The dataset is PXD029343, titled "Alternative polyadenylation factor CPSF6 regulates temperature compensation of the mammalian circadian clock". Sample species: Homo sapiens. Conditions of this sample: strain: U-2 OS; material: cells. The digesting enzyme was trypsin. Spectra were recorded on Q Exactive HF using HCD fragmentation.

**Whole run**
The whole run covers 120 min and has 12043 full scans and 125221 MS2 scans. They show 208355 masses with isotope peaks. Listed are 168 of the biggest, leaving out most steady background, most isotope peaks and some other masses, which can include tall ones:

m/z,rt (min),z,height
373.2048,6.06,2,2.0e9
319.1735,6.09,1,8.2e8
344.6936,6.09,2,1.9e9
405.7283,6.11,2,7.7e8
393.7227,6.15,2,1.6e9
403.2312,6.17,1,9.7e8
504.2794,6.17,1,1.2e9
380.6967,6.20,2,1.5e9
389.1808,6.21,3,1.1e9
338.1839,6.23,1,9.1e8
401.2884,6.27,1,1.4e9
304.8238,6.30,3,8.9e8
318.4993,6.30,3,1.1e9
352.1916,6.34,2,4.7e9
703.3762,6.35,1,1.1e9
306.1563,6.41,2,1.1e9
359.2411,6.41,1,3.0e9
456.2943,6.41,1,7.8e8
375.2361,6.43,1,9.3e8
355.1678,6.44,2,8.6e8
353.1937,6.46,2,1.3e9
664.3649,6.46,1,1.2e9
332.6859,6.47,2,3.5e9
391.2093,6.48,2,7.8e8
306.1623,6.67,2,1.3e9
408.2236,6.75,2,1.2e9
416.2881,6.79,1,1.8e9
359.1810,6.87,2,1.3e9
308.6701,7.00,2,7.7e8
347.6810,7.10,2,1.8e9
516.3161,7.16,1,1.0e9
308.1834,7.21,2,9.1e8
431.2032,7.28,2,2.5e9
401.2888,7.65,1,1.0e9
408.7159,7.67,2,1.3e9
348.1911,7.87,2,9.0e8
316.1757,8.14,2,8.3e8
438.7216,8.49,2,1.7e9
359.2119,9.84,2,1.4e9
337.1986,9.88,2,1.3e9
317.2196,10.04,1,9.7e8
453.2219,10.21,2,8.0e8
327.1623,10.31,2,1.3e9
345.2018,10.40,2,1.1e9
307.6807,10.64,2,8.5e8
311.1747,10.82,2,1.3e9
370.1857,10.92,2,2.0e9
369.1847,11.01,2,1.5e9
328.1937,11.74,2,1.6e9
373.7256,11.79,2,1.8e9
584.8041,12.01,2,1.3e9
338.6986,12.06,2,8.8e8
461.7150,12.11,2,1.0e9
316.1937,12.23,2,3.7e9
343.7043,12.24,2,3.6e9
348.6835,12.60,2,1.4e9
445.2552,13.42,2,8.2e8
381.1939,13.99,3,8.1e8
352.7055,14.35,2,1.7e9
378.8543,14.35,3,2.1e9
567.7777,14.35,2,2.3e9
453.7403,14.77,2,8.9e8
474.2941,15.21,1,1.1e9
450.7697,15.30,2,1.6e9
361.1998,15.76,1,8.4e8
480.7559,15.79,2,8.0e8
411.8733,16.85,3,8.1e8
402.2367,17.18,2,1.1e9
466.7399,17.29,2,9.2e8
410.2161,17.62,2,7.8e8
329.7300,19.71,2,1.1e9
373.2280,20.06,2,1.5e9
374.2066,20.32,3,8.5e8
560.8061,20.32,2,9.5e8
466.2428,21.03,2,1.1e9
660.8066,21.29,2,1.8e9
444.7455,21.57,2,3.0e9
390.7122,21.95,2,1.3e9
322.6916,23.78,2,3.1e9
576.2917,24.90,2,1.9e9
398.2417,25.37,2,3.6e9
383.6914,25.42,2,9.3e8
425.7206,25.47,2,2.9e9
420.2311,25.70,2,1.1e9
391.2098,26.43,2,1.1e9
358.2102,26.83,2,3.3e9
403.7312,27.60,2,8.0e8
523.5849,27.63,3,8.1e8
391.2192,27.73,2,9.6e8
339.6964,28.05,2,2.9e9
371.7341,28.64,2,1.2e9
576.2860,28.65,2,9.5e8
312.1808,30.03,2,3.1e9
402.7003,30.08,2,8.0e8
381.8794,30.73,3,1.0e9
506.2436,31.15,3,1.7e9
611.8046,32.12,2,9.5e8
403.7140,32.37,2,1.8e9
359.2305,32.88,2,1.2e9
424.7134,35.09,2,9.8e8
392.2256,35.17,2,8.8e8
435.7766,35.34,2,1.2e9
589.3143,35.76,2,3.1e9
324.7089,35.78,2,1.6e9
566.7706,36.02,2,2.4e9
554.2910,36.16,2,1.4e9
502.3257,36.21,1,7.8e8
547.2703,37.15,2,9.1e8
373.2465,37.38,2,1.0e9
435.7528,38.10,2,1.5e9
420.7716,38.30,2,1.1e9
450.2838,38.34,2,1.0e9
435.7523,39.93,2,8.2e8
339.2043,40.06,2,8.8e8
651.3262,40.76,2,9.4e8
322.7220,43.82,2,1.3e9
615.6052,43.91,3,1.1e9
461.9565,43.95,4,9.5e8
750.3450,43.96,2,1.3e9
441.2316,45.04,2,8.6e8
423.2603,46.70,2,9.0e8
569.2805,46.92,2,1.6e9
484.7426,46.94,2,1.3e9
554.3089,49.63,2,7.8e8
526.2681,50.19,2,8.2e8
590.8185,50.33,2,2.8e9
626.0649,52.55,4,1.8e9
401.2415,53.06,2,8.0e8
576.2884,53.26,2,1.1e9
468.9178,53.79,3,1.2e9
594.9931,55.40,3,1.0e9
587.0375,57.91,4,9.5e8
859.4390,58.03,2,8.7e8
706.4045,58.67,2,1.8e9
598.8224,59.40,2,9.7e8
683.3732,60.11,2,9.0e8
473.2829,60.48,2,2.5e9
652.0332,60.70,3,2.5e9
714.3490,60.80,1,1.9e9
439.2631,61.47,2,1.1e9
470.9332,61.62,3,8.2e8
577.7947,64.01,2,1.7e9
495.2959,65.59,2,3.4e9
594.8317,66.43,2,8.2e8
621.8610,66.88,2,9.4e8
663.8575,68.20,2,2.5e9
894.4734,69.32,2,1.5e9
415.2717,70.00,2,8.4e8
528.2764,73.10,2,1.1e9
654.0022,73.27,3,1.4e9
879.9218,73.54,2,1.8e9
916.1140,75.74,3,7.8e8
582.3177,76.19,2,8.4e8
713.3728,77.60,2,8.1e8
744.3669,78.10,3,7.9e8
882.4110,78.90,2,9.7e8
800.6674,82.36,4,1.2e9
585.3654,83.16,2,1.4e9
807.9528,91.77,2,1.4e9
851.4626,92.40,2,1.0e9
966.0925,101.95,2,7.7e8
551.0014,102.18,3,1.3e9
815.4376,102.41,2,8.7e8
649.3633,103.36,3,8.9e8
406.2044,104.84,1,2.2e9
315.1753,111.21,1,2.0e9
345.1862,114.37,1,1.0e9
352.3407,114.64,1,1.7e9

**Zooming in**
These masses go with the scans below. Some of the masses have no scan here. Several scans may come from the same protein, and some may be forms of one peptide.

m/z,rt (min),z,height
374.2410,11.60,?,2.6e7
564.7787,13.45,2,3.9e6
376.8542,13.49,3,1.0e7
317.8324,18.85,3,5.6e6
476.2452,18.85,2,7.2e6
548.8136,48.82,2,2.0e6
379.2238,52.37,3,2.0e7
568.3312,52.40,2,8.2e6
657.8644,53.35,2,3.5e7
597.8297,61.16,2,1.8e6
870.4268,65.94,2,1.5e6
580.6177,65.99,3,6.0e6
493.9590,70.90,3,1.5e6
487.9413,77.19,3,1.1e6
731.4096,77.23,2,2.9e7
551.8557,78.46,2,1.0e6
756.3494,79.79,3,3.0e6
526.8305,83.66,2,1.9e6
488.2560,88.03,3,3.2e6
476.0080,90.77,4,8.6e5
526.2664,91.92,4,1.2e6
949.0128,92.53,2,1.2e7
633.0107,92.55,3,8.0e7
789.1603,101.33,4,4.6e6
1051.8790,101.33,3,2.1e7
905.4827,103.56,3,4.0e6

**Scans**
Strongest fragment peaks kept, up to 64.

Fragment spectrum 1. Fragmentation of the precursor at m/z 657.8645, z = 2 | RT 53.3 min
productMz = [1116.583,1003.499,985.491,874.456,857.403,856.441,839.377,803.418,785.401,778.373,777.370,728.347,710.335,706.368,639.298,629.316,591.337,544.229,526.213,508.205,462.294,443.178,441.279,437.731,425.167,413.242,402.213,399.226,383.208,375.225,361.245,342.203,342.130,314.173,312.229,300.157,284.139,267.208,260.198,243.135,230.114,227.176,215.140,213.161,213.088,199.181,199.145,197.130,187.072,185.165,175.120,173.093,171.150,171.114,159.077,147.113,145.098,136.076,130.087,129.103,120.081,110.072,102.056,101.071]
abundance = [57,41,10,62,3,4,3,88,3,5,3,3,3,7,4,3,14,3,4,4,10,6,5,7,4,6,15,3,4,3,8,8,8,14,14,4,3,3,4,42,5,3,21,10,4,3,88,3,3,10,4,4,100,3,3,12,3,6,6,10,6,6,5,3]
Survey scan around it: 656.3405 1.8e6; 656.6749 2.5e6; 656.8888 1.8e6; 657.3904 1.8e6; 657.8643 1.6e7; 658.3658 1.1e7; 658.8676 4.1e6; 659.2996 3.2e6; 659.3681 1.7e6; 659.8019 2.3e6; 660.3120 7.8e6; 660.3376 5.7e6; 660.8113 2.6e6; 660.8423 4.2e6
Annotated peaks: 147.113 = y1 +K, 260.198 = y2 +L, 361.245 = y3 +T, 462.294 = y4 +T, 591.337 = y5 +E, 706.368 = y6 +D, 803.418 = y7 +P, 402.213 = y7++, 874.456 = y8 +A, 437.731 = y8++, 1003.499 = y9 +E, 1116.583 = y10 +L, 199.145 = b2 +VV, 312.229 = b3 +L, 129.103 = y1-H2O, 130.087 = y1-NH3, 785.401 = y7-H2O, 856.441 = y8-H2O, 985.491 = y9-H2O, 171.150 = a2, 185.165 = internal VL-CO, 197.130 = internal TL-H2O, 213.088 = internal PD, 213.161 = internal VL, 215.140 = internal TL, 243.135 = internal LE, 314.173 = internal LEA, 342.130 = internal PDE, 342.203 = internal VLE, 413.242 = internal VLEA, 443.178 = internal PDET, 544.229 = internal PDETT, 102.056 = immonium E
Putative peptide: VVLEAPDETTLK
Conf.: very strong, 99%
From: Putative peptidyl-tRNA hydrolase PTRHD1 (PTRHD1, Q6GMV3)

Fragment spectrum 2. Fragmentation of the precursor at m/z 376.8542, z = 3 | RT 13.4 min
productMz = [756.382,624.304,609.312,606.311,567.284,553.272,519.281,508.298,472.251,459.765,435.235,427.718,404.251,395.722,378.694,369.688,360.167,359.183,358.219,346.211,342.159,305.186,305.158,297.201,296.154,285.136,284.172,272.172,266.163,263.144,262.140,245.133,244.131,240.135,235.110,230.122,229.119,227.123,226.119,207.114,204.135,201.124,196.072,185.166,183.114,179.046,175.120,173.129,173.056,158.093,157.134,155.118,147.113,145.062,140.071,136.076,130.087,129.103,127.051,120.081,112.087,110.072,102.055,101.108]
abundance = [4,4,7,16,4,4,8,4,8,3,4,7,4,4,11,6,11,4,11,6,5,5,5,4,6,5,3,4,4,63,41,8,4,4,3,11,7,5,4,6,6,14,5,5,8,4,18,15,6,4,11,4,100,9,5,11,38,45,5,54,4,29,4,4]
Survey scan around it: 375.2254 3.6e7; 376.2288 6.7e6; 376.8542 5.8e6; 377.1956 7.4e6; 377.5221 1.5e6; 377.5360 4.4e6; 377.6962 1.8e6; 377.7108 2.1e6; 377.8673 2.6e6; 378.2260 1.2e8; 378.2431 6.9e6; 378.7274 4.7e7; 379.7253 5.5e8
Annotated peaks: 147.113 = y1 +K, 284.172 = y2 +H, 472.251 = y4 +ST, 609.312 = y5 +H, 305.158 = y5++, 756.382 = y6 +F, 378.694 = y6++, 435.235 = y7++ +L, 173.056 = b2 +DG, 129.103 = y1-H2O, 130.087 = y1-NH3, 266.163 = y2-H2O, 296.154 = y5-H2O++, 369.688 = y6-H2O++, 145.062 = a2, 101.108 = immonium K, 110.072 = immonium H, 120.081 = immonium F
Putative peptide: DGSLFHSTHK
Conf.: very strong, 99%
From: Peptidyl-prolyl cis-trans isomerase FKBP14 (FKBP14, Q9NWM8)

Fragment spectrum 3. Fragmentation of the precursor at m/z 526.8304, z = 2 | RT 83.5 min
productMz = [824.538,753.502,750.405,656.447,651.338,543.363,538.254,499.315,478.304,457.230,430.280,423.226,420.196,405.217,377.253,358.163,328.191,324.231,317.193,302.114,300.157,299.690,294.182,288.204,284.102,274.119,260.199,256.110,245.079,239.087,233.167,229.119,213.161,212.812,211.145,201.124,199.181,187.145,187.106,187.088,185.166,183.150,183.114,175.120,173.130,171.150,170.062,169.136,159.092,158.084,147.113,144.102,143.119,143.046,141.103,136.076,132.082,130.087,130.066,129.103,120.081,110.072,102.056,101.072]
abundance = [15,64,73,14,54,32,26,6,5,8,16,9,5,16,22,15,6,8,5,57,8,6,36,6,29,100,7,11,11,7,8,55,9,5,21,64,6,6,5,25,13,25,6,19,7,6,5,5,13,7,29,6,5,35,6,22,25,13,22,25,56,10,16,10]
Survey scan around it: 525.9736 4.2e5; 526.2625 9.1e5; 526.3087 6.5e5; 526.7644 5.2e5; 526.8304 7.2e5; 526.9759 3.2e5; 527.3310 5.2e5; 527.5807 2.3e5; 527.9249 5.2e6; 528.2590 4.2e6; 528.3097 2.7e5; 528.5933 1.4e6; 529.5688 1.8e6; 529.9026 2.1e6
Annotated peaks: 175.120 = y1 +R, 317.193 = y3 +AA, 430.280 = y4 +L, 543.363 = y5 +L, 656.447 = y6 +L, 753.502 = y7 +P, 377.253 = y7++, 824.538 = y8 +A, 229.119 = b2 +DL, 300.157 = b3 +A, 201.124 = a2, 324.231 = internal PLL
Putative peptide: DLAPLLLAAR
Conf.: very strong, 99%
From: UPF0598 protein C8orf82 (C8orf82, Q6P1X6)

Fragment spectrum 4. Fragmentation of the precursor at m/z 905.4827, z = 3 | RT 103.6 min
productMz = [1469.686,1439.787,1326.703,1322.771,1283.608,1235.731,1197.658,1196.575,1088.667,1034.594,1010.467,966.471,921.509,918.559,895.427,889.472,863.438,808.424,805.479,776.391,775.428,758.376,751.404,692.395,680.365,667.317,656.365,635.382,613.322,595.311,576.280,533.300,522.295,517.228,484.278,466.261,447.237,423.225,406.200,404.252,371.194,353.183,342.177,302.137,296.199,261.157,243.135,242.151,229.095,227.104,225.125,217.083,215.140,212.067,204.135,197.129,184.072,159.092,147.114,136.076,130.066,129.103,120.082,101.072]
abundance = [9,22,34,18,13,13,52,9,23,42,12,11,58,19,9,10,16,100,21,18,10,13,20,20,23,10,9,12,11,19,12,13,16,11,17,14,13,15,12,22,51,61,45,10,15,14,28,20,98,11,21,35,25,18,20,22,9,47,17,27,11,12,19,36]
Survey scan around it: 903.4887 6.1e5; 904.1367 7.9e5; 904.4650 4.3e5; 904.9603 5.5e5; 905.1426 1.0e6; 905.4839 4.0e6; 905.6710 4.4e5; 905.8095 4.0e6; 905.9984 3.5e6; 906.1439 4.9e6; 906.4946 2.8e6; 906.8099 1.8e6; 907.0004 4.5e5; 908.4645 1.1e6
Annotated peaks: 147.114 = y1 +K, 261.157 = y2 +N, 447.237 = y3 +W, 576.280 = y4 +E, 776.391 = y6 +TV, 863.438 = y7 +S, 1010.467 = y8 +M(ox), 1196.575 = y10 +SV, 1283.608 = y11 +S, 1469.686 = y12 +W, 229.095 = b2 +NN, 342.177 = b3 +I, 129.103 = y1-H2O, 212.067 = b2-NH3, 296.199 = internal PVV, 423.225 = internal PEPV, 522.295 = internal PEPVV, 635.382 = internal PEPVVI, 159.092 = immonium W
Putative peptide: NNIPEPVVIGIVWSSVM(ox)STVEWNK
Conf.: strong, 90%
From: eIF5-mimic protein 2 (BZW1, Q7L1Q6)
Probable co-eluting peptide: ELQLEYLLGAFESLGK, 2+, precursor 905.50. Ions: 204.135 = y2, 243.135 = b2, 371.194 = b3, 404.252 = y4, 484.278 = b4, 533.300 = y5, 613.322 = b5, 680.365 = y6, 751.404 = y7, 808.424 = y8, 889.472 = b7, 921.509 = y9, 1034.594 = y10, 1197.658 = y11, 1326.703 = y12, 1439.787 = y13

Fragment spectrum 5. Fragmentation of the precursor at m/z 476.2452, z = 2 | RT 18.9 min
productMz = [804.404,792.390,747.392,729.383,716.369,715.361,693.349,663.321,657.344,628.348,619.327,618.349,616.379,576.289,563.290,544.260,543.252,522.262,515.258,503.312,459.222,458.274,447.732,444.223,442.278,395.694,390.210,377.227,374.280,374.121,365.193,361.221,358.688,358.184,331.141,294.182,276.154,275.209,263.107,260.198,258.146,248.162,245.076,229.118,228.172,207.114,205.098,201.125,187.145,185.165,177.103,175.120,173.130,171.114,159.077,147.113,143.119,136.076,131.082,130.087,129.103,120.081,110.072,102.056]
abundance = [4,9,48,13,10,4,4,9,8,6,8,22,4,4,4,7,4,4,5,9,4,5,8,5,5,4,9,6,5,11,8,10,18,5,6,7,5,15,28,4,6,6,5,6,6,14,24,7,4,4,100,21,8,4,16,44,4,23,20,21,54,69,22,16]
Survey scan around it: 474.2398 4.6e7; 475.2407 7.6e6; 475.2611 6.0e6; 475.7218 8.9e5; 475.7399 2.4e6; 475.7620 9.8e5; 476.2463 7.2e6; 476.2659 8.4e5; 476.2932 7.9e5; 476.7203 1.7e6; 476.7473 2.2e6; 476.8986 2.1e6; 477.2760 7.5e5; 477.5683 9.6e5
Annotated peaks: 147.113 = y1 +K, 275.209 = y2 +K, 374.280 = y3 +V, 618.349 = y5 +DE, 747.392 = y6 +E, 447.732 = y7++ +F, 205.098 = b2 +GF, 129.103 = y1-H2O, 130.087 = y1-NH3, 729.383 = y6-H2O, 365.193 = y6-H2O++, 177.103 = a2, 201.125 = internal EV-CO, 228.172 = internal VK, 229.118 = internal EV, 245.076 = internal ED, 374.121 = internal EDE, 102.056 = immonium E, 120.081 = immonium F
Putative peptide: GFEDEVKK
Conf.: very strong, 99%
From: eIF5-mimic protein 2 (BZW1, Q7L1Q6)

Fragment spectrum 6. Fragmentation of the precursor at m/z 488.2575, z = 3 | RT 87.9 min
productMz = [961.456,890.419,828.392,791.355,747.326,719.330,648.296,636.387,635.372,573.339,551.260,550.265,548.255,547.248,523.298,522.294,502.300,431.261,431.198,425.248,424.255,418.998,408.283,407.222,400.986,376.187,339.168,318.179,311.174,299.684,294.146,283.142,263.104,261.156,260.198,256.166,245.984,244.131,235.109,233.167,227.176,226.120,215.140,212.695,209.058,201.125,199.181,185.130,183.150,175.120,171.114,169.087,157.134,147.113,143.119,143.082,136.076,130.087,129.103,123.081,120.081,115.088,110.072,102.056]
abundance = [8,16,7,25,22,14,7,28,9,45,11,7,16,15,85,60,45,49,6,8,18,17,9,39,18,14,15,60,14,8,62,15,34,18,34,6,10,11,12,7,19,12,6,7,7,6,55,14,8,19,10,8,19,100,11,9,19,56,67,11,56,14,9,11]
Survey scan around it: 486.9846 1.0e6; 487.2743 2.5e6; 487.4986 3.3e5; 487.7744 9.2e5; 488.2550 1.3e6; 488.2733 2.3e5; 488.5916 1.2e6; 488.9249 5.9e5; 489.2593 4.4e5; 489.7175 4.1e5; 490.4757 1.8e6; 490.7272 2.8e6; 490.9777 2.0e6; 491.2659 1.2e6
Annotated peaks: 147.113 = y1 +K, 261.156 = y2 +N, 318.179 = y3 +G, 431.261 = y4 +L, 502.300 = y5 +A, 573.339 = y6 +A, 227.176 = b2 +IL, 791.355 = b7, 890.419 = b8 +V, 961.456 = b9 +A, 129.103 = y1-H2O, 130.087 = y1-NH3, 244.131 = y2-NH3, 199.181 = a2, 256.166 = internal AAL
Putative peptide: ILPTLEAVAALGNK and an iron(III) ion in place of three protons (+52.911 Da), position not fixed by the fragments
Conf.: strong, 90%
From: Interleukin enhancer-binding factor 2 (ILF2, Q12905)

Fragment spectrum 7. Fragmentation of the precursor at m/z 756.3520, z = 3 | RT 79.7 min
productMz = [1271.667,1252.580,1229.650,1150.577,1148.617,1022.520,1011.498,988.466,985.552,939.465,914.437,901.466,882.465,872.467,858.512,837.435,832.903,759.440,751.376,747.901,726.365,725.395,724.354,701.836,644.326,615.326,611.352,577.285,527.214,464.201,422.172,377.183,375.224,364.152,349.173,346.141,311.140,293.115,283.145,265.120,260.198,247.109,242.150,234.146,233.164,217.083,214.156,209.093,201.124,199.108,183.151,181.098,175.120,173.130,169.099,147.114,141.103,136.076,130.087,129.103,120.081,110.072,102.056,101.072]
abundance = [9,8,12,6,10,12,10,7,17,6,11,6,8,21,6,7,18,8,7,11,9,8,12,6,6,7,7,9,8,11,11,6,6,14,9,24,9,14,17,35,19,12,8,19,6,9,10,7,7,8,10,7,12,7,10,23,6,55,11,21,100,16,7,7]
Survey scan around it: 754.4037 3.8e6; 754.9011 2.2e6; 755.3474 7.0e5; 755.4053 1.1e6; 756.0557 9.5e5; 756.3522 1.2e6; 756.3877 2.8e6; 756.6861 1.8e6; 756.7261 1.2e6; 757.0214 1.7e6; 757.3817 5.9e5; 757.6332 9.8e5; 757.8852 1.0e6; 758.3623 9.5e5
Annotated peaks: 147.114 = y1 +K, 234.146 = y2 +S, 349.173 = y3 +D, 464.201 = y4 +D, 577.285 = y5 +L, 724.354 = y6 +F, 837.435 = y7 +L, 1022.520 = y9 +GQ, 1150.577 = y10 +Q, 644.326 = y11++ +H, 701.836 = y12++ +D, 751.376 = y13++ +V, 832.903 = y14++ +Y, 914.437 = y15++ +Y, 293.115 = b2 +EY, 129.103 = y1-H2O, 130.087 = y1-NH3, 422.172 = b3-H2O, 102.056 = a1, 265.120 = a2, 214.156 = internal QL-CO, 242.150 = internal QL, 283.145 = internal YF-CO, 311.140 = internal YF, 101.072 = immonium Q, 110.072 = immonium H, 120.081 = immonium F, 136.076 = immonium Y
Putative peptide: EYFYYVDHQGQLFLDDSK
Conf.: very strong, 99%
From: UPF0598 protein C8orf82 (C8orf82, Q6P1X6)

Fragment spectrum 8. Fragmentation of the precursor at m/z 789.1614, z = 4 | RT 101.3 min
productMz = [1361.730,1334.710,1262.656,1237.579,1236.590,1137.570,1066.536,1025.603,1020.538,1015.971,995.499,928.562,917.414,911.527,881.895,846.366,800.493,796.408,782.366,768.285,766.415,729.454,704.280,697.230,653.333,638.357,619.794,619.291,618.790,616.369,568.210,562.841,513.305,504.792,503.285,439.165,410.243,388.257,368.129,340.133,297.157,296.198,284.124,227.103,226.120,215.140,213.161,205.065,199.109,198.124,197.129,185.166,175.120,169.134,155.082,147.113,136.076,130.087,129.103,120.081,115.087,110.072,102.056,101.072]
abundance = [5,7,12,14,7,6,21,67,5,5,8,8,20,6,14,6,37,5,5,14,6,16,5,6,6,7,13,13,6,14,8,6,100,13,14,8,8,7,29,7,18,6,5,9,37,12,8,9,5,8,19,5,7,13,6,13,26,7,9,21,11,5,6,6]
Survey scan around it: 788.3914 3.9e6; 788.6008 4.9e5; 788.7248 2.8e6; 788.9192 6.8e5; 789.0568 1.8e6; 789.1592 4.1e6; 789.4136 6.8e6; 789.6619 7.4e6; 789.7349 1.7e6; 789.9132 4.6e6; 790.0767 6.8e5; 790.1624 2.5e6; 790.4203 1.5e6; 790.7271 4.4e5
Annotated peaks: 147.113 = y1 +K, 388.257 = y3 +QL, 503.285 = y4 +D, 616.369 = y5 +I, 729.454 = y6 +L, 800.493 = y7 +A, 1025.603 = y9 +PQ, 513.305 = y9++, 562.841 = y10++ +V, 205.065 = b2 +M(ox)G, 368.129 = b3 +Y, 439.165 = b4 +A, 568.210 = b5 +E, 768.285 = b7 +EA, 881.895 = b17++, 917.414 = b18++ +A, 129.103 = y1-H2O, 130.087 = y1-NH3, 911.527 = y8-NH3, 504.792 = y9-NH3++, 340.133 = a3, 169.134 = internal PV-CO, 197.129 = internal PV, 198.124 = internal PQ-CO, 226.120 = internal PQ, 296.198 = internal PVV, 297.157 = internal PQA, 410.243 = internal PQAL, 638.357 = internal PQALID, 101.072 = immonium Q, 102.056 = immonium E, 110.072 = immonium H, 136.076 = immonium Y
Putative peptide: M(ox)GYAEEAPYDAIHVGAAAPVVPQALIDQLK
Conf.: very strong, 99%
From: Protein-L-isoaspartate(D-aspartate) O-methyltransferase (PCMT1, P22061)

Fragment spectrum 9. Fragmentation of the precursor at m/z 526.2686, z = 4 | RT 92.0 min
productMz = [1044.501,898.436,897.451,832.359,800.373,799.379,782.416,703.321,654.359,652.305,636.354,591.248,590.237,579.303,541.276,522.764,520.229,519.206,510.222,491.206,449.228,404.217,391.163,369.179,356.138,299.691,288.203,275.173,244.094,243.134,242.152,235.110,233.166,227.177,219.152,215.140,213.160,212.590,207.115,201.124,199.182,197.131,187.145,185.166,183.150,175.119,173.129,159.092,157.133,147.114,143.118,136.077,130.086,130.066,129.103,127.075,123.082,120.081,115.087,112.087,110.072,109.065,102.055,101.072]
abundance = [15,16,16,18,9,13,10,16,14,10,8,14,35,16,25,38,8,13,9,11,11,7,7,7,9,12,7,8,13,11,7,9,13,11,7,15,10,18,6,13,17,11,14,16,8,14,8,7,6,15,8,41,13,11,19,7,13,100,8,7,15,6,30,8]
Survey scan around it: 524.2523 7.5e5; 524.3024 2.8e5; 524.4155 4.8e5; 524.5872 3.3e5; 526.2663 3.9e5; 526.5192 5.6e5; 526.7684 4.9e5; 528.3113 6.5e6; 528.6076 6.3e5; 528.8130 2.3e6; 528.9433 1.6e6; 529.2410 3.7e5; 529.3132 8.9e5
Annotated peaks: 147.114 = y1 +K, 275.173 = y3 +GA, 404.217 = y4 +E, 541.276 = y5 +H, 654.359 = y6 +L, 782.416 = y7 +Q, 897.451 = y8 +D, 449.228 = y8++, 1044.501 = y9 +F, 522.764 = y9++, 579.303 = y10++ +L, 356.138 = b3 +M(ox)HA, 519.206 = b4 +Y, 590.237 = b5 +A, 703.321 = b6 +L, 832.359 = b7 +E, 129.103 = y1-H2O, 130.086 = y1-NH3, 201.124 = y2-NH3, 636.354 = y6-H2O, 491.206 = a4, 199.182 = internal LL-CO, 207.115 = internal AY-CO, 215.140 = internal LE-CO, 227.177 = internal LL, 235.110 = internal AY, 242.152 = internal QL, 243.134 = internal LE, 244.094 = internal DQ, 391.163 = internal FDQ, 101.072 = immonium Q, 102.055 = immonium E, 110.072 = immonium H, 120.081 = immonium F, 136.077 = immonium Y
Putative peptide: M(ox)HAYALELLFDQLHEGAK
Conf.: very strong, 98%
From: Protein-L-isoaspartate(D-aspartate) O-methyltransferase (PCMT1, P22061)

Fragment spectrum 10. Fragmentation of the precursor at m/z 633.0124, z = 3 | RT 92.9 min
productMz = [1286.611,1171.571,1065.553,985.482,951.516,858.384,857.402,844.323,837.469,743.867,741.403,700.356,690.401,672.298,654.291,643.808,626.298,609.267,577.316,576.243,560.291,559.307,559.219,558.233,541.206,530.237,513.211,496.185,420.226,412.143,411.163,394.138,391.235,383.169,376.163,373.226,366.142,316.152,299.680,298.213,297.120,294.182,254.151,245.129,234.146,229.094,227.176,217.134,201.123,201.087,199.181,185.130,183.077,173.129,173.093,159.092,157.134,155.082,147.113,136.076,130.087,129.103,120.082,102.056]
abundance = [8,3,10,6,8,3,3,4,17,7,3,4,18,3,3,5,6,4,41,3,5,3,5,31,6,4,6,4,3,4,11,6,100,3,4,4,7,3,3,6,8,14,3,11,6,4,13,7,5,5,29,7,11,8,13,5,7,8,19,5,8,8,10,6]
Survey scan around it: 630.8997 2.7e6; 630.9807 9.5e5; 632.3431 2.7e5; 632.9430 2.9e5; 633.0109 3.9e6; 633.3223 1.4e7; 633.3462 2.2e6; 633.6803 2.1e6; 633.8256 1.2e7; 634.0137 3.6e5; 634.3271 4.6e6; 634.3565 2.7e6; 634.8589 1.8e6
Annotated peaks: 147.113 = y1 +K, 234.146 = y2 +S, 420.226 = y3 +W, 741.403 = y6 +HLA, 985.482 = y8 +ED, 1171.571 = y10 +SV, 1286.611 = y11 +D, 643.808 = y11++, 700.356 = y12++ +I, 743.867 = y13++ +S, 227.176 = b2 +LI, 298.213 = b3 +A, 129.103 = y1-H2O, 130.087 = y1-NH3, 199.181 = a2, 316.152 = internal SID, 102.056 = immonium E, 159.092 = immonium W
Putative peptide: LIALSIDSVEDHLAWSK
Conf.: very strong, 99%
From: Peroxiredoxin-6 (PRDX6, P30041)
Probable co-eluting peptide: EANNFLWPFK, 2+, precursor 633.32. Ions: 201.087 = b2, 294.182 = y2, 391.235 = y3, 576.243 = b5, 577.316 = y4, 690.401 = y5, 837.469 = y6, 951.516 = y7, 1065.553 = y8

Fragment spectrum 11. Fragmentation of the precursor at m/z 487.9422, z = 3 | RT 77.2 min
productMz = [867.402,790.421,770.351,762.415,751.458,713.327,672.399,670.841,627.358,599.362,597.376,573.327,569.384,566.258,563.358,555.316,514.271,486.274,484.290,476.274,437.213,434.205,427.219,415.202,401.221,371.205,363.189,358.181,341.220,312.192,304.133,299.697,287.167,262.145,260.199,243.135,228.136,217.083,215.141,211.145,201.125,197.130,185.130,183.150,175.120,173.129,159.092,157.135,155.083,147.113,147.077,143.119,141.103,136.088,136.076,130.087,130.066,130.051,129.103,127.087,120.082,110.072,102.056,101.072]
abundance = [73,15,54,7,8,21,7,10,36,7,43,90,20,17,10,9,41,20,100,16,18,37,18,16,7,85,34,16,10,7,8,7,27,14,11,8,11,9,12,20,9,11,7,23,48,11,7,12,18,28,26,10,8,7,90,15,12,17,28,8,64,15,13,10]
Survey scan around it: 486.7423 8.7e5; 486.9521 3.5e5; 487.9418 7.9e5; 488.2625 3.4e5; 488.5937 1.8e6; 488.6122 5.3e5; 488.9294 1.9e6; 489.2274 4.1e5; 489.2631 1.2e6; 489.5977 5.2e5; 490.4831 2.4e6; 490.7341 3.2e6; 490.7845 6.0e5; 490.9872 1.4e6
Annotated peaks: 147.113 = y1 +K, 262.145 = y2 +D, 363.189 = y3 +T, 476.274 = y4 +L, 573.327 = y5 +P, 287.167 = y5++, 672.399 = y6 +V, 211.145 = b2 +PL, 358.181 = b3 +M(ox), 415.202 = b4 +G, 514.271 = b5 +V, 627.358 = b6 +I, 790.421 = b7 +Y, 129.103 = y1-H2O, 130.087 = y1-NH3, 555.316 = y5-H2O, 563.358 = b6-CH4SO, 183.150 = a2, 486.274 = a5, 599.362 = a6, 304.133 = internal M(ox)GV, 312.192 = internal PLT, 427.219 = internal PLTD, 136.076 = immonium Y
Putative peptide: PLM(ox)GVIYVPLTDK
Conf.: very strong, 99%
From: Protein-L-isoaspartate(D-aspartate) O-methyltransferase (PCMT1, P22061)

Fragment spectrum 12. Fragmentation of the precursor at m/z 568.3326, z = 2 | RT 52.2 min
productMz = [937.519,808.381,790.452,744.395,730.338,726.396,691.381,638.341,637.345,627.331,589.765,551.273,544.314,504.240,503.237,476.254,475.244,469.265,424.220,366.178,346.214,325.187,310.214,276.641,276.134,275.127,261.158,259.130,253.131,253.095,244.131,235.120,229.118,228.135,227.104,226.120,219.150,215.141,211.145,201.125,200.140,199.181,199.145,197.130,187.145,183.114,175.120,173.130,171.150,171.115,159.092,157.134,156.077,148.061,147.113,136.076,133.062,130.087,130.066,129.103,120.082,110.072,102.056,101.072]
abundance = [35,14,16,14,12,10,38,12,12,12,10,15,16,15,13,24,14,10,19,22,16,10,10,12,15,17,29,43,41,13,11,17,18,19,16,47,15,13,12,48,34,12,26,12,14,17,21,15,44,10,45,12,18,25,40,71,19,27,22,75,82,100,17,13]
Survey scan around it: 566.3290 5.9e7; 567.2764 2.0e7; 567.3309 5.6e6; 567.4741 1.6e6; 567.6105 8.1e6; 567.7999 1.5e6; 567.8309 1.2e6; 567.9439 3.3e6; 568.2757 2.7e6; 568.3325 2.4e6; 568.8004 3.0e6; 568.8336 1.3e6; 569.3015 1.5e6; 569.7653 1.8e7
Annotated peaks: 147.113 = y1 +K, 544.314 = y5, 691.381 = y6 +F, 790.452 = y7 +V, 937.519 = y8 +F, 469.265 = y8++, 199.145 = b2 +VV, 346.214 = b3 +F, 129.103 = y1-H2O, 130.087 = y1-NH3, 171.150 = a2, 120.082 = immonium F
Putative peptide: VVFVFGPDKK
Conf.: very strong, 99%
From: Peroxiredoxin-6 (PRDX6, P30041)

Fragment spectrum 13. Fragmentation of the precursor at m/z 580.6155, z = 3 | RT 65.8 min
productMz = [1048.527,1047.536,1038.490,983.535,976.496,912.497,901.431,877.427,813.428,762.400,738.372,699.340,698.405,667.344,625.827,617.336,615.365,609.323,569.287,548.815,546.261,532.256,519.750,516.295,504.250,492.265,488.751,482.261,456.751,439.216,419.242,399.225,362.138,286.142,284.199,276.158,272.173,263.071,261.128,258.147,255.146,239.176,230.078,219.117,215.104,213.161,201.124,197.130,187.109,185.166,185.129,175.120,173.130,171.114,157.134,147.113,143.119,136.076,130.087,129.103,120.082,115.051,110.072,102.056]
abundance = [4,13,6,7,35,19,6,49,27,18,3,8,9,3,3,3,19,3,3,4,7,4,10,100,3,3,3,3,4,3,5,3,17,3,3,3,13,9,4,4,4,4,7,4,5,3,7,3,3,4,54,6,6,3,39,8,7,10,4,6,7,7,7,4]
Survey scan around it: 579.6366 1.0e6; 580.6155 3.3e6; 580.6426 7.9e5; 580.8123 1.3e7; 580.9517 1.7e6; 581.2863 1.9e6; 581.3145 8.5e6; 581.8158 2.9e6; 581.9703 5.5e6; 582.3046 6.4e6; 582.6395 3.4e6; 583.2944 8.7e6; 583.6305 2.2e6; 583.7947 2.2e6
Annotated peaks: 147.113 = y1 +K, 276.158 = y2 +E, 609.323 = y5 +GYL, 738.372 = y6 +E, 901.431 = y7 +Y, 1038.490 = y8 +H, 519.750 = y8++, 569.287 = y9++ +V, 625.827 = y10++ +L, 699.340 = y11++ +M(ox), 115.051 = b2 +GG, 230.078 = b3 +D, 129.103 = y1-H2O, 130.087 = y1-NH3, 258.147 = y2-H2O, 667.344 = y11-CH4SO++, 102.056 = immonium E, 110.072 = immonium H, 136.076 = immonium Y
Putative peptide: GGDLM(ox)LVHYEGYLEK
Conf.: strong, 90%
From: Peptidyl-prolyl cis-trans isomerase FKBP14 (FKBP14, Q9NWM8)

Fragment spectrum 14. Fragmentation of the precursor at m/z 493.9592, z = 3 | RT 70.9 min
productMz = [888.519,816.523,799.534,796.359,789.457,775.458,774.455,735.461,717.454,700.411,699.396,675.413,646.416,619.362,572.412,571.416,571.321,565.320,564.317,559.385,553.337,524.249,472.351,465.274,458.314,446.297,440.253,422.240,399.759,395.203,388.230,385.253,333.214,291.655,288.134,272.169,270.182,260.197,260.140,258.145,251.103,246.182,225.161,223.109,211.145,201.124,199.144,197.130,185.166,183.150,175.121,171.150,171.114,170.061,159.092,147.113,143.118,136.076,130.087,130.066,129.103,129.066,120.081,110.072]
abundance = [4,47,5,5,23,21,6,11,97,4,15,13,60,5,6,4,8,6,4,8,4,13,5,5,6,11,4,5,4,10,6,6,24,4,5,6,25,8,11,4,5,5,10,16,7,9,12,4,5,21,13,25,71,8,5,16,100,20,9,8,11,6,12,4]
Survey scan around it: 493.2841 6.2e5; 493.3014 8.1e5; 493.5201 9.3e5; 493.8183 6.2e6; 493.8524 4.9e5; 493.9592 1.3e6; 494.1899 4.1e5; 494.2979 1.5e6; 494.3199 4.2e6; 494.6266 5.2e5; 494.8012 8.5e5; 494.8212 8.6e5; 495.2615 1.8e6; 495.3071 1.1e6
Annotated peaks: 147.113 = y1 +K, 260.197 = y2 +L, 472.351 = y4 +VI, 571.416 = y5 +V, 799.534 = y7 +DL, 796.359 = b8, 129.103 = y1-H2O, 130.087 = y1-NH3, 110.072 = immonium H
Putative peptide: TTGHNVADLVVILK
Conf.: strong, 85%
Competing matches: anything else [very weak, 15%]
From: Interleukin enhancer-binding factor 2 (ILF2, Q12905)

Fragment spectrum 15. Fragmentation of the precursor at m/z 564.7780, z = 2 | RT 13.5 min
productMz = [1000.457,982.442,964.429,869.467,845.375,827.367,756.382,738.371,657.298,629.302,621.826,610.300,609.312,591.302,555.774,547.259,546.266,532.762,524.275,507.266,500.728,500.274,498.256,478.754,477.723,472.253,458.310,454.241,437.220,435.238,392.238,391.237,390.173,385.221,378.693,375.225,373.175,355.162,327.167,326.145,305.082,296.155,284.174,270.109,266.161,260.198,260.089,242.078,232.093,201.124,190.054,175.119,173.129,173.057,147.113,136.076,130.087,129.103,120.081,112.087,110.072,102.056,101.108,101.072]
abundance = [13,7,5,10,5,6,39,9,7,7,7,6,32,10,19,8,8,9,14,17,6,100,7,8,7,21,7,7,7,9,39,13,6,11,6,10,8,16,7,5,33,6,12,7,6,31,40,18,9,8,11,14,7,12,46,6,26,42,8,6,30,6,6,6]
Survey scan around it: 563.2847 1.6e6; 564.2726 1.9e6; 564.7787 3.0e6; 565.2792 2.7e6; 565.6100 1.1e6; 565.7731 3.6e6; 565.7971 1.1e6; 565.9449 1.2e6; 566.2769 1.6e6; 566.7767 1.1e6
The same neutral mass as scan 2, at another charge and at about the same time. The peaks in common include that scan's b2, y1, y2, y4, y5, y6, y6++ and y7++.
Annotated peaks: 147.113 = y1 +K, 284.174 = y2 +H, 385.221 = y3 +T, 472.253 = y4 +S, 609.312 = y5 +H, 756.382 = y6 +F, 378.693 = y6++, 869.467 = y7 +L, 435.238 = y7++, 478.754 = y8++ +S, 507.266 = y9++ +G, 173.057 = b2 +DG, 260.089 = b3 +S, 373.175 = b4 +L, 657.298 = b6 +FH, 845.375 = b8 +ST, 982.442 = b9 +H, 129.103 = y1-H2O, 130.087 = y1-NH3, 266.161 = y2-H2O, 454.241 = y4-H2O, 591.302 = y5-H2O, 296.155 = y5-H2O++, 738.371 = y6-H2O, 498.256 = y9-H2O++, 242.078 = b3-H2O, 355.162 = b4-H2O, 827.367 = b8-H2O, 964.429 = b9-H2O, 232.093 = a3, 555.774 = p-H2O++, 173.129 = internal SL-CO, 201.124 = internal SL, 326.145 = internal HST, 101.108 = immonium K, 110.072 = immonium H, 120.081 = immonium F
Putative peptide: DGSLFHSTHK
Conf.: very strong, 99%
From: Peptidyl-prolyl cis-trans isomerase FKBP14 (FKBP14, Q9NWM8)

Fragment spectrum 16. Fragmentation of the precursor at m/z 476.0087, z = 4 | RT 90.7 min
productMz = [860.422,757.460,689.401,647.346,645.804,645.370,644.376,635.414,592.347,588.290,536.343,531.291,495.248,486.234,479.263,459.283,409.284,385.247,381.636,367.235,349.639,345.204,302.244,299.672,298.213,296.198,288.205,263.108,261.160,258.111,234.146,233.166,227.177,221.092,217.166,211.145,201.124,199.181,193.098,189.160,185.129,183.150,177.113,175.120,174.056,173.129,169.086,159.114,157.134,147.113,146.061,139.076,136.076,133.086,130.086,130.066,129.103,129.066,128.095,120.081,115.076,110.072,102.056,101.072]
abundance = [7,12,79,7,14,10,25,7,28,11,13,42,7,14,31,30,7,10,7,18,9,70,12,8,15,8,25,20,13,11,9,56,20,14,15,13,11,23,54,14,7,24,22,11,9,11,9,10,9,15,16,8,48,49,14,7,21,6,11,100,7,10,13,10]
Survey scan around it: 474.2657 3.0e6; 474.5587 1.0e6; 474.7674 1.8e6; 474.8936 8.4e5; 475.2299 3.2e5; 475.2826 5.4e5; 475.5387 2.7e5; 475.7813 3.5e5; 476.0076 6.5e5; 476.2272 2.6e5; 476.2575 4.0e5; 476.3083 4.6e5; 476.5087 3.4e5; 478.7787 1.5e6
Annotated peaks: 147.113 = y1 +K, 234.146 = y2 +S, 860.422 = y7, 588.290 = y10++ +SVE, 645.804 = y11++ +D, 227.177 = b2 +LI, 298.213 = b3 +A, 647.346 = b12++, 129.103 = y1-H2O, 130.086 = y1-NH3, 486.234 = y8-H2O++, 199.181 = a2, 102.056 = immonium E, 110.072 = immonium H
Putative peptide: LIALSIDSVEDHLAW(kyn)SK
Conf.: very weak, 35%
Competing matches: anything else [moderate, 65%]
From: Peroxiredoxin-6 (PRDX6, P30041), if the peptide is right

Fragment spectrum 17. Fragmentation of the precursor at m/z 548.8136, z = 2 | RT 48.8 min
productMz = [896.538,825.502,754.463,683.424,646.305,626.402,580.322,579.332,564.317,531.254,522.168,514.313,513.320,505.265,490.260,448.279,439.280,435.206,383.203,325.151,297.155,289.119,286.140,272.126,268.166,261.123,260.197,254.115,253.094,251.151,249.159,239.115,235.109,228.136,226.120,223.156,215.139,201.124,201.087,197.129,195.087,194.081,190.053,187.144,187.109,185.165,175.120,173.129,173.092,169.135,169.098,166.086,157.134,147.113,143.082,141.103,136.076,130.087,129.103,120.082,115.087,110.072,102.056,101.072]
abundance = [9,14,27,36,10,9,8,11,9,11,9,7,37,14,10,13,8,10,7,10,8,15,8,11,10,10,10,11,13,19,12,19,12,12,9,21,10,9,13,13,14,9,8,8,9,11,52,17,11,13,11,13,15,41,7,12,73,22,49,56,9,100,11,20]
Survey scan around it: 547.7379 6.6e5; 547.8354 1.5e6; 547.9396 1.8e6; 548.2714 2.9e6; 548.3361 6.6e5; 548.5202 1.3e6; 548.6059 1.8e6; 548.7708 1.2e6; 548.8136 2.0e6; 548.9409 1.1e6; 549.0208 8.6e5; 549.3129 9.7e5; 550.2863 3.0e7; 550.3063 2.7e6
Annotated peaks: 175.120 = y1 +R, 513.320 = y5, 626.402 = y6 +L, 683.424 = y7 +G, 754.463 = y8 +A, 825.502 = y9 +A, 896.538 = y10 +A, 201.087 = b2 +EA, 272.126 = b3 +A, 254.115 = b3-H2O, 325.151 = b4-H2O, 102.056 = a1, 173.092 = a2, 268.166 = internal GLP
Putative peptide: EAAAAGLPGLAR
Conf.: very strong, 99%
From: Carboxypeptidase D (CPD, O75976)

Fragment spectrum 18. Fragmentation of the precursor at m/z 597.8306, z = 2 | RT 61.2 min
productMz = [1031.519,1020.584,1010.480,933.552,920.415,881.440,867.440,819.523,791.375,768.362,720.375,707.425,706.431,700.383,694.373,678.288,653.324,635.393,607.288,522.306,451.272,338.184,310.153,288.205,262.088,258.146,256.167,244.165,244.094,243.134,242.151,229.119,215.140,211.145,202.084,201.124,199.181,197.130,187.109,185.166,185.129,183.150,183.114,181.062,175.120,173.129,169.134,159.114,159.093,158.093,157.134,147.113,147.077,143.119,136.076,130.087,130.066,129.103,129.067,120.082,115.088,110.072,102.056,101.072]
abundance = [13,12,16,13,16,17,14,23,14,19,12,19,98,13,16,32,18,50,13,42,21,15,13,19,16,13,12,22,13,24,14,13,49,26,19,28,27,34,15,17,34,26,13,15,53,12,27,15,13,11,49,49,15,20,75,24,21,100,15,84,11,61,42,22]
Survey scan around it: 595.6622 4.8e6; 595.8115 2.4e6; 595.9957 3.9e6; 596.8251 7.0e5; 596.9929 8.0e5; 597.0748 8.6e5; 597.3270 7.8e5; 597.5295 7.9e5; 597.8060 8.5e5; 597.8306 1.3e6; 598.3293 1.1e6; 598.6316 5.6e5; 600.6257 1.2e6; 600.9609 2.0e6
Annotated peaks: 175.120 = y1 +R, 338.184 = y2 +Y, 451.272 = y3 +L, 522.306 = y4 +A, 635.393 = y5 +L, 706.431 = y6 +A, 819.523 = y7 +L, 933.552 = y8 +N, 1020.584 = y9 +S, 158.093 = y1-NH3, 244.094 = b3-H2O, 147.077 = a2, 256.167 = internal ALA, 136.076 = immonium Y
Putative peptide: SSSNLALALYR
Conf.: very strong, 99%
From: Carboxypeptidase D (CPD, O75976)

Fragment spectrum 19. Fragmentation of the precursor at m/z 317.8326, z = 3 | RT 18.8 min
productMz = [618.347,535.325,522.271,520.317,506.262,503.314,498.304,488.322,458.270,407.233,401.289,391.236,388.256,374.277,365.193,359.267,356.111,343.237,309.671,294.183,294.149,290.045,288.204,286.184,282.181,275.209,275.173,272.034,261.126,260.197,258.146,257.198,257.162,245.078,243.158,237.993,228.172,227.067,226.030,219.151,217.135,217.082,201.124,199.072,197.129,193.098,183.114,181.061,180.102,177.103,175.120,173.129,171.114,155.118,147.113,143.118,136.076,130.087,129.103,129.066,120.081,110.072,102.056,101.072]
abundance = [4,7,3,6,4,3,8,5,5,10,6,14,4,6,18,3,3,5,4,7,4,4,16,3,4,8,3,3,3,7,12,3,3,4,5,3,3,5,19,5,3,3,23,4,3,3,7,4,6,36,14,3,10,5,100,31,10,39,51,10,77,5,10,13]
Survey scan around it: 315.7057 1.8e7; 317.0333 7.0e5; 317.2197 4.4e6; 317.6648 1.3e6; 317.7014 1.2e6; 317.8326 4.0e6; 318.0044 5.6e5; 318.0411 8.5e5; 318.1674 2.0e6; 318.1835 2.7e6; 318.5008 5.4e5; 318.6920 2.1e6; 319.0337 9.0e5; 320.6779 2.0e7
The same neutral mass as scan 5, in a different charge state and at about the same time. Recurring here: scan 5's y1, y2, y3 and y5.
Annotated peaks: 147.113 = y1 +K, 275.209 = y2 +K, 374.277 = y3 +V, 503.314 = y4 +E, 618.347 = y5 +D, 129.103 = y1-H2O, 130.087 = y1-NH3, 257.198 = y2-H2O, 243.158 = y4-H2O++, 365.193 = y6-H2O++, 177.103 = a2, 217.082 = internal ED-CO, 227.067 = internal ED-H2O, 228.172 = internal VK, 245.078 = internal ED, 102.056 = immonium E, 120.081 = immonium F
Putative peptide: GFEDEVKK
Conf.: very strong, 99%
From: eIF5-mimic protein 2 (BZW1, Q7L1Q6)

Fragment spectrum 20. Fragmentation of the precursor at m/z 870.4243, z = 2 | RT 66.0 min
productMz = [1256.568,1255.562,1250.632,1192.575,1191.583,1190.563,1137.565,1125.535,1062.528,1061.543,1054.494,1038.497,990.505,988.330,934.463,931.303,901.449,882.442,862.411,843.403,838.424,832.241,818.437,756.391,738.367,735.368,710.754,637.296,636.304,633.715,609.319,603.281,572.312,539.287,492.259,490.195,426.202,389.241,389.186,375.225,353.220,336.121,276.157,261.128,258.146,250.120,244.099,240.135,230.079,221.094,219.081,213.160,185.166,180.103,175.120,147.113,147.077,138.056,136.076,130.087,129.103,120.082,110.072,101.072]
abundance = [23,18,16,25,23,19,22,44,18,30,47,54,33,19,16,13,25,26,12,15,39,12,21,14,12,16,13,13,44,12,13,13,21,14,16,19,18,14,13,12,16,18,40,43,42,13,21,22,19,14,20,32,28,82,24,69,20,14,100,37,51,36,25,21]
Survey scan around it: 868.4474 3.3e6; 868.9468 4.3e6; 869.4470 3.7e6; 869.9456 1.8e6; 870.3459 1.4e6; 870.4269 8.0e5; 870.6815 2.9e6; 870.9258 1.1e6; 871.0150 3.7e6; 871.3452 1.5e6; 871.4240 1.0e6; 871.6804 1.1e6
The same neutral mass as scan 13, at another charge and at about the same time. The peaks in common include scan 13's b3, y1, y2, y5, y6 and y8.
Annotated peaks: 147.113 = y1 +K, 276.157 = y2 +E, 389.241 = y3 +L, 609.319 = y5 +GY, 738.367 = y6 +E, 1038.497 = y8 +HY, 1137.565 = y9 +V, 1250.632 = y10 +L, 230.079 = b3 +GGD, 490.195 = b5 +LM(ox), 603.281 = b6 +L, 129.103 = y1-H2O, 130.087 = y1-NH3, 258.146 = y2-H2O, 426.202 = b5-CH4SO, 539.287 = b6-CH4SO, 838.424 = p-CH4SO++, 110.072 = immonium H, 136.076 = immonium Y
Putative peptide: GGDLM(ox)LVHYEGYLEK
Conf.: very strong, 99%
From: Peptidyl-prolyl cis-trans isomerase FKBP14 (FKBP14, Q9NWM8)

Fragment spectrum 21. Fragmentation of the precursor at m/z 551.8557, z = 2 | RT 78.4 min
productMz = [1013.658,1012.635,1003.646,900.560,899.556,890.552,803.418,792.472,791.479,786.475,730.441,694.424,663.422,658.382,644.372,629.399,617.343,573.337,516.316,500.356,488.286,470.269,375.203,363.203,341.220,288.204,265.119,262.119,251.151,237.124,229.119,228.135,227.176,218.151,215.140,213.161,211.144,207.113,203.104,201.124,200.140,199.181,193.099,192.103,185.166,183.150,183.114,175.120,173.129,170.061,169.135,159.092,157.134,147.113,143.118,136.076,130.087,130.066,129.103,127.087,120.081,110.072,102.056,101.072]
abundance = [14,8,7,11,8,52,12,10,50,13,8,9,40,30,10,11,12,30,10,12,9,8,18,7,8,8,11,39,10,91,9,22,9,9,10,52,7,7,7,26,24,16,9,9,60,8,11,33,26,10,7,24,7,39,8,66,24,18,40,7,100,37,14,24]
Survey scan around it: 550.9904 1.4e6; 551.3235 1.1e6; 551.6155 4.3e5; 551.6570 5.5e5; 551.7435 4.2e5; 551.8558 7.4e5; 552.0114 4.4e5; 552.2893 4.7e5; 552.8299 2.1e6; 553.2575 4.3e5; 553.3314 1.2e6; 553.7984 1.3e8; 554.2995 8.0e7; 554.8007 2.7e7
Annotated peaks: 175.120 = y1 +R, 288.204 = y2 +L, 500.356 = y4 +LV, 663.422 = y5 +Y, 791.479 = y6 +Q, 890.552 = y7 +V, 1003.646 = y8 +L, 213.161 = b2 +VL, 185.166 = a2, 341.220 = internal LVQ, 101.072 = immonium Q, 136.076 = immonium Y
Putative peptide: VLVQYLVLR
Conf.: very strong, 99%
From: Putative peptidyl-tRNA hydrolase PTRHD1 (PTRHD1, Q6GMV3)

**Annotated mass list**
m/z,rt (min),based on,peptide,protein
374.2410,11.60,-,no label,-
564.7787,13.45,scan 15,DGSLFHSTHK,FKBP14
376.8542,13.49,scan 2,DGSLFHSTHK,FKBP14
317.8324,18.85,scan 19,GFEDEVKK,BZW1
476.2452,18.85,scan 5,GFEDEVKK,BZW1
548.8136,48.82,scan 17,EAAAAGLPGLAR,CPD
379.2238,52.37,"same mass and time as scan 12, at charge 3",VVFVFGPDKK,PRDX6
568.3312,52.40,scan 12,VVFVFGPDKK,PRDX6
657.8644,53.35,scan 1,VVLEAPDETTLK,PTRHD1
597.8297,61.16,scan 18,SSSNLALALYR,CPD
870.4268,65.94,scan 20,GGDLM(ox)LVHYEGYLEK,FKBP14
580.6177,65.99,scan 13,GGDLM(ox)LVHYEGYLEK,FKBP14
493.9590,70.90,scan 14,TTGHNVADLVVILK,ILF2
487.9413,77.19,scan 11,PLM(ox)GVIYVPLTDK,PCMT1
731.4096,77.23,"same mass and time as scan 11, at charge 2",PLM(ox)GVIYVPLTDK,PCMT1
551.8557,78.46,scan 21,VLVQYLVLR,PTRHD1
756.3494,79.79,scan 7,EYFYYVDHQGQLFLDDSK,C8orf82
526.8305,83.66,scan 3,DLAPLLLAAR,C8orf82
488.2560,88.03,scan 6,ILPTLEAVAALGNK + an iron(III) ion in place of three protons (+52.911 Da) (site open),ILF2
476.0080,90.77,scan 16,LIALSIDSVEDHLAW(kyn)SK (only a guess),"PRDX6, if the peptide is right"
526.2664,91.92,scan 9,M(ox)HAYALELLFDQLHEGAK,PCMT1
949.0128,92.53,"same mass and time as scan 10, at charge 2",LIALSIDSVEDHLAWSK,PRDX6
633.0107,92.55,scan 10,LIALSIDSVEDHLAWSK,PRDX6
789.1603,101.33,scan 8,M(ox)GYAEEAPYDAIHVGAAAPVVPQALIDQLK,PCMT1
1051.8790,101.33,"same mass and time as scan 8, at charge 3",M(ox)GYAEEAPYDAIHVGAAAPVVPQALIDQLK,PCMT1
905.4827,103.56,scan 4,NNIPEPVVIGIVWSSVM(ox)STVEWNK,BZW1

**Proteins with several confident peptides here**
- Scans 1 and 21: 2 peptides of Putative peptidyl-tRNA hydrolase PTRHD1 (PTRHD1, Q6GMV3). These scans cover residues 24-32 and 81-92 of its 140 residues.
- Scans 2, 13, 15 and 20: 2 peptides of Peptidyl-prolyl cis-trans isomerase FKBP14 (FKBP14, Q9NWM8). These scans cover residues 44-68 of its 211 residues.
- Scans 3 and 7: 2 peptides of UPF0598 protein C8orf82 (C8orf82, Q6P1X6). These scans cover residues 42-59 and 205-214 of its 216 residues.
- Scans 4, 5 and 19: 2 peptides of eIF5-mimic protein 2 (BZW1, Q7L1Q6). These scans cover residues 127-134 and 285-308 of its 419 residues.
- Scans 6 and 14: 2 peptides of Interleukin enhancer-binding factor 2 (ILF2, Q12905). These scans cover residues 114-141 of its 390 residues.
- Scans 8, 9 and 11: 3 peptides of Protein-L-isoaspartate(D-aspartate) O-methyltransferase (PCMT1, P22061). These scans cover residues 64-81, 145-174 and 207-219 of its 227 residues.
- Scans 10 and 12: 2 peptides of Peroxiredoxin-6 (PRDX6, P30041). These scans cover residues 68-84 and 133-142 of its 224 residues. Scan 16 may belong here too.
- Scans 17 and 18: 2 peptides of Carboxypeptidase D (CPD, O75976). These scans cover residues 70-81 and 922-932 of its 1380 residues.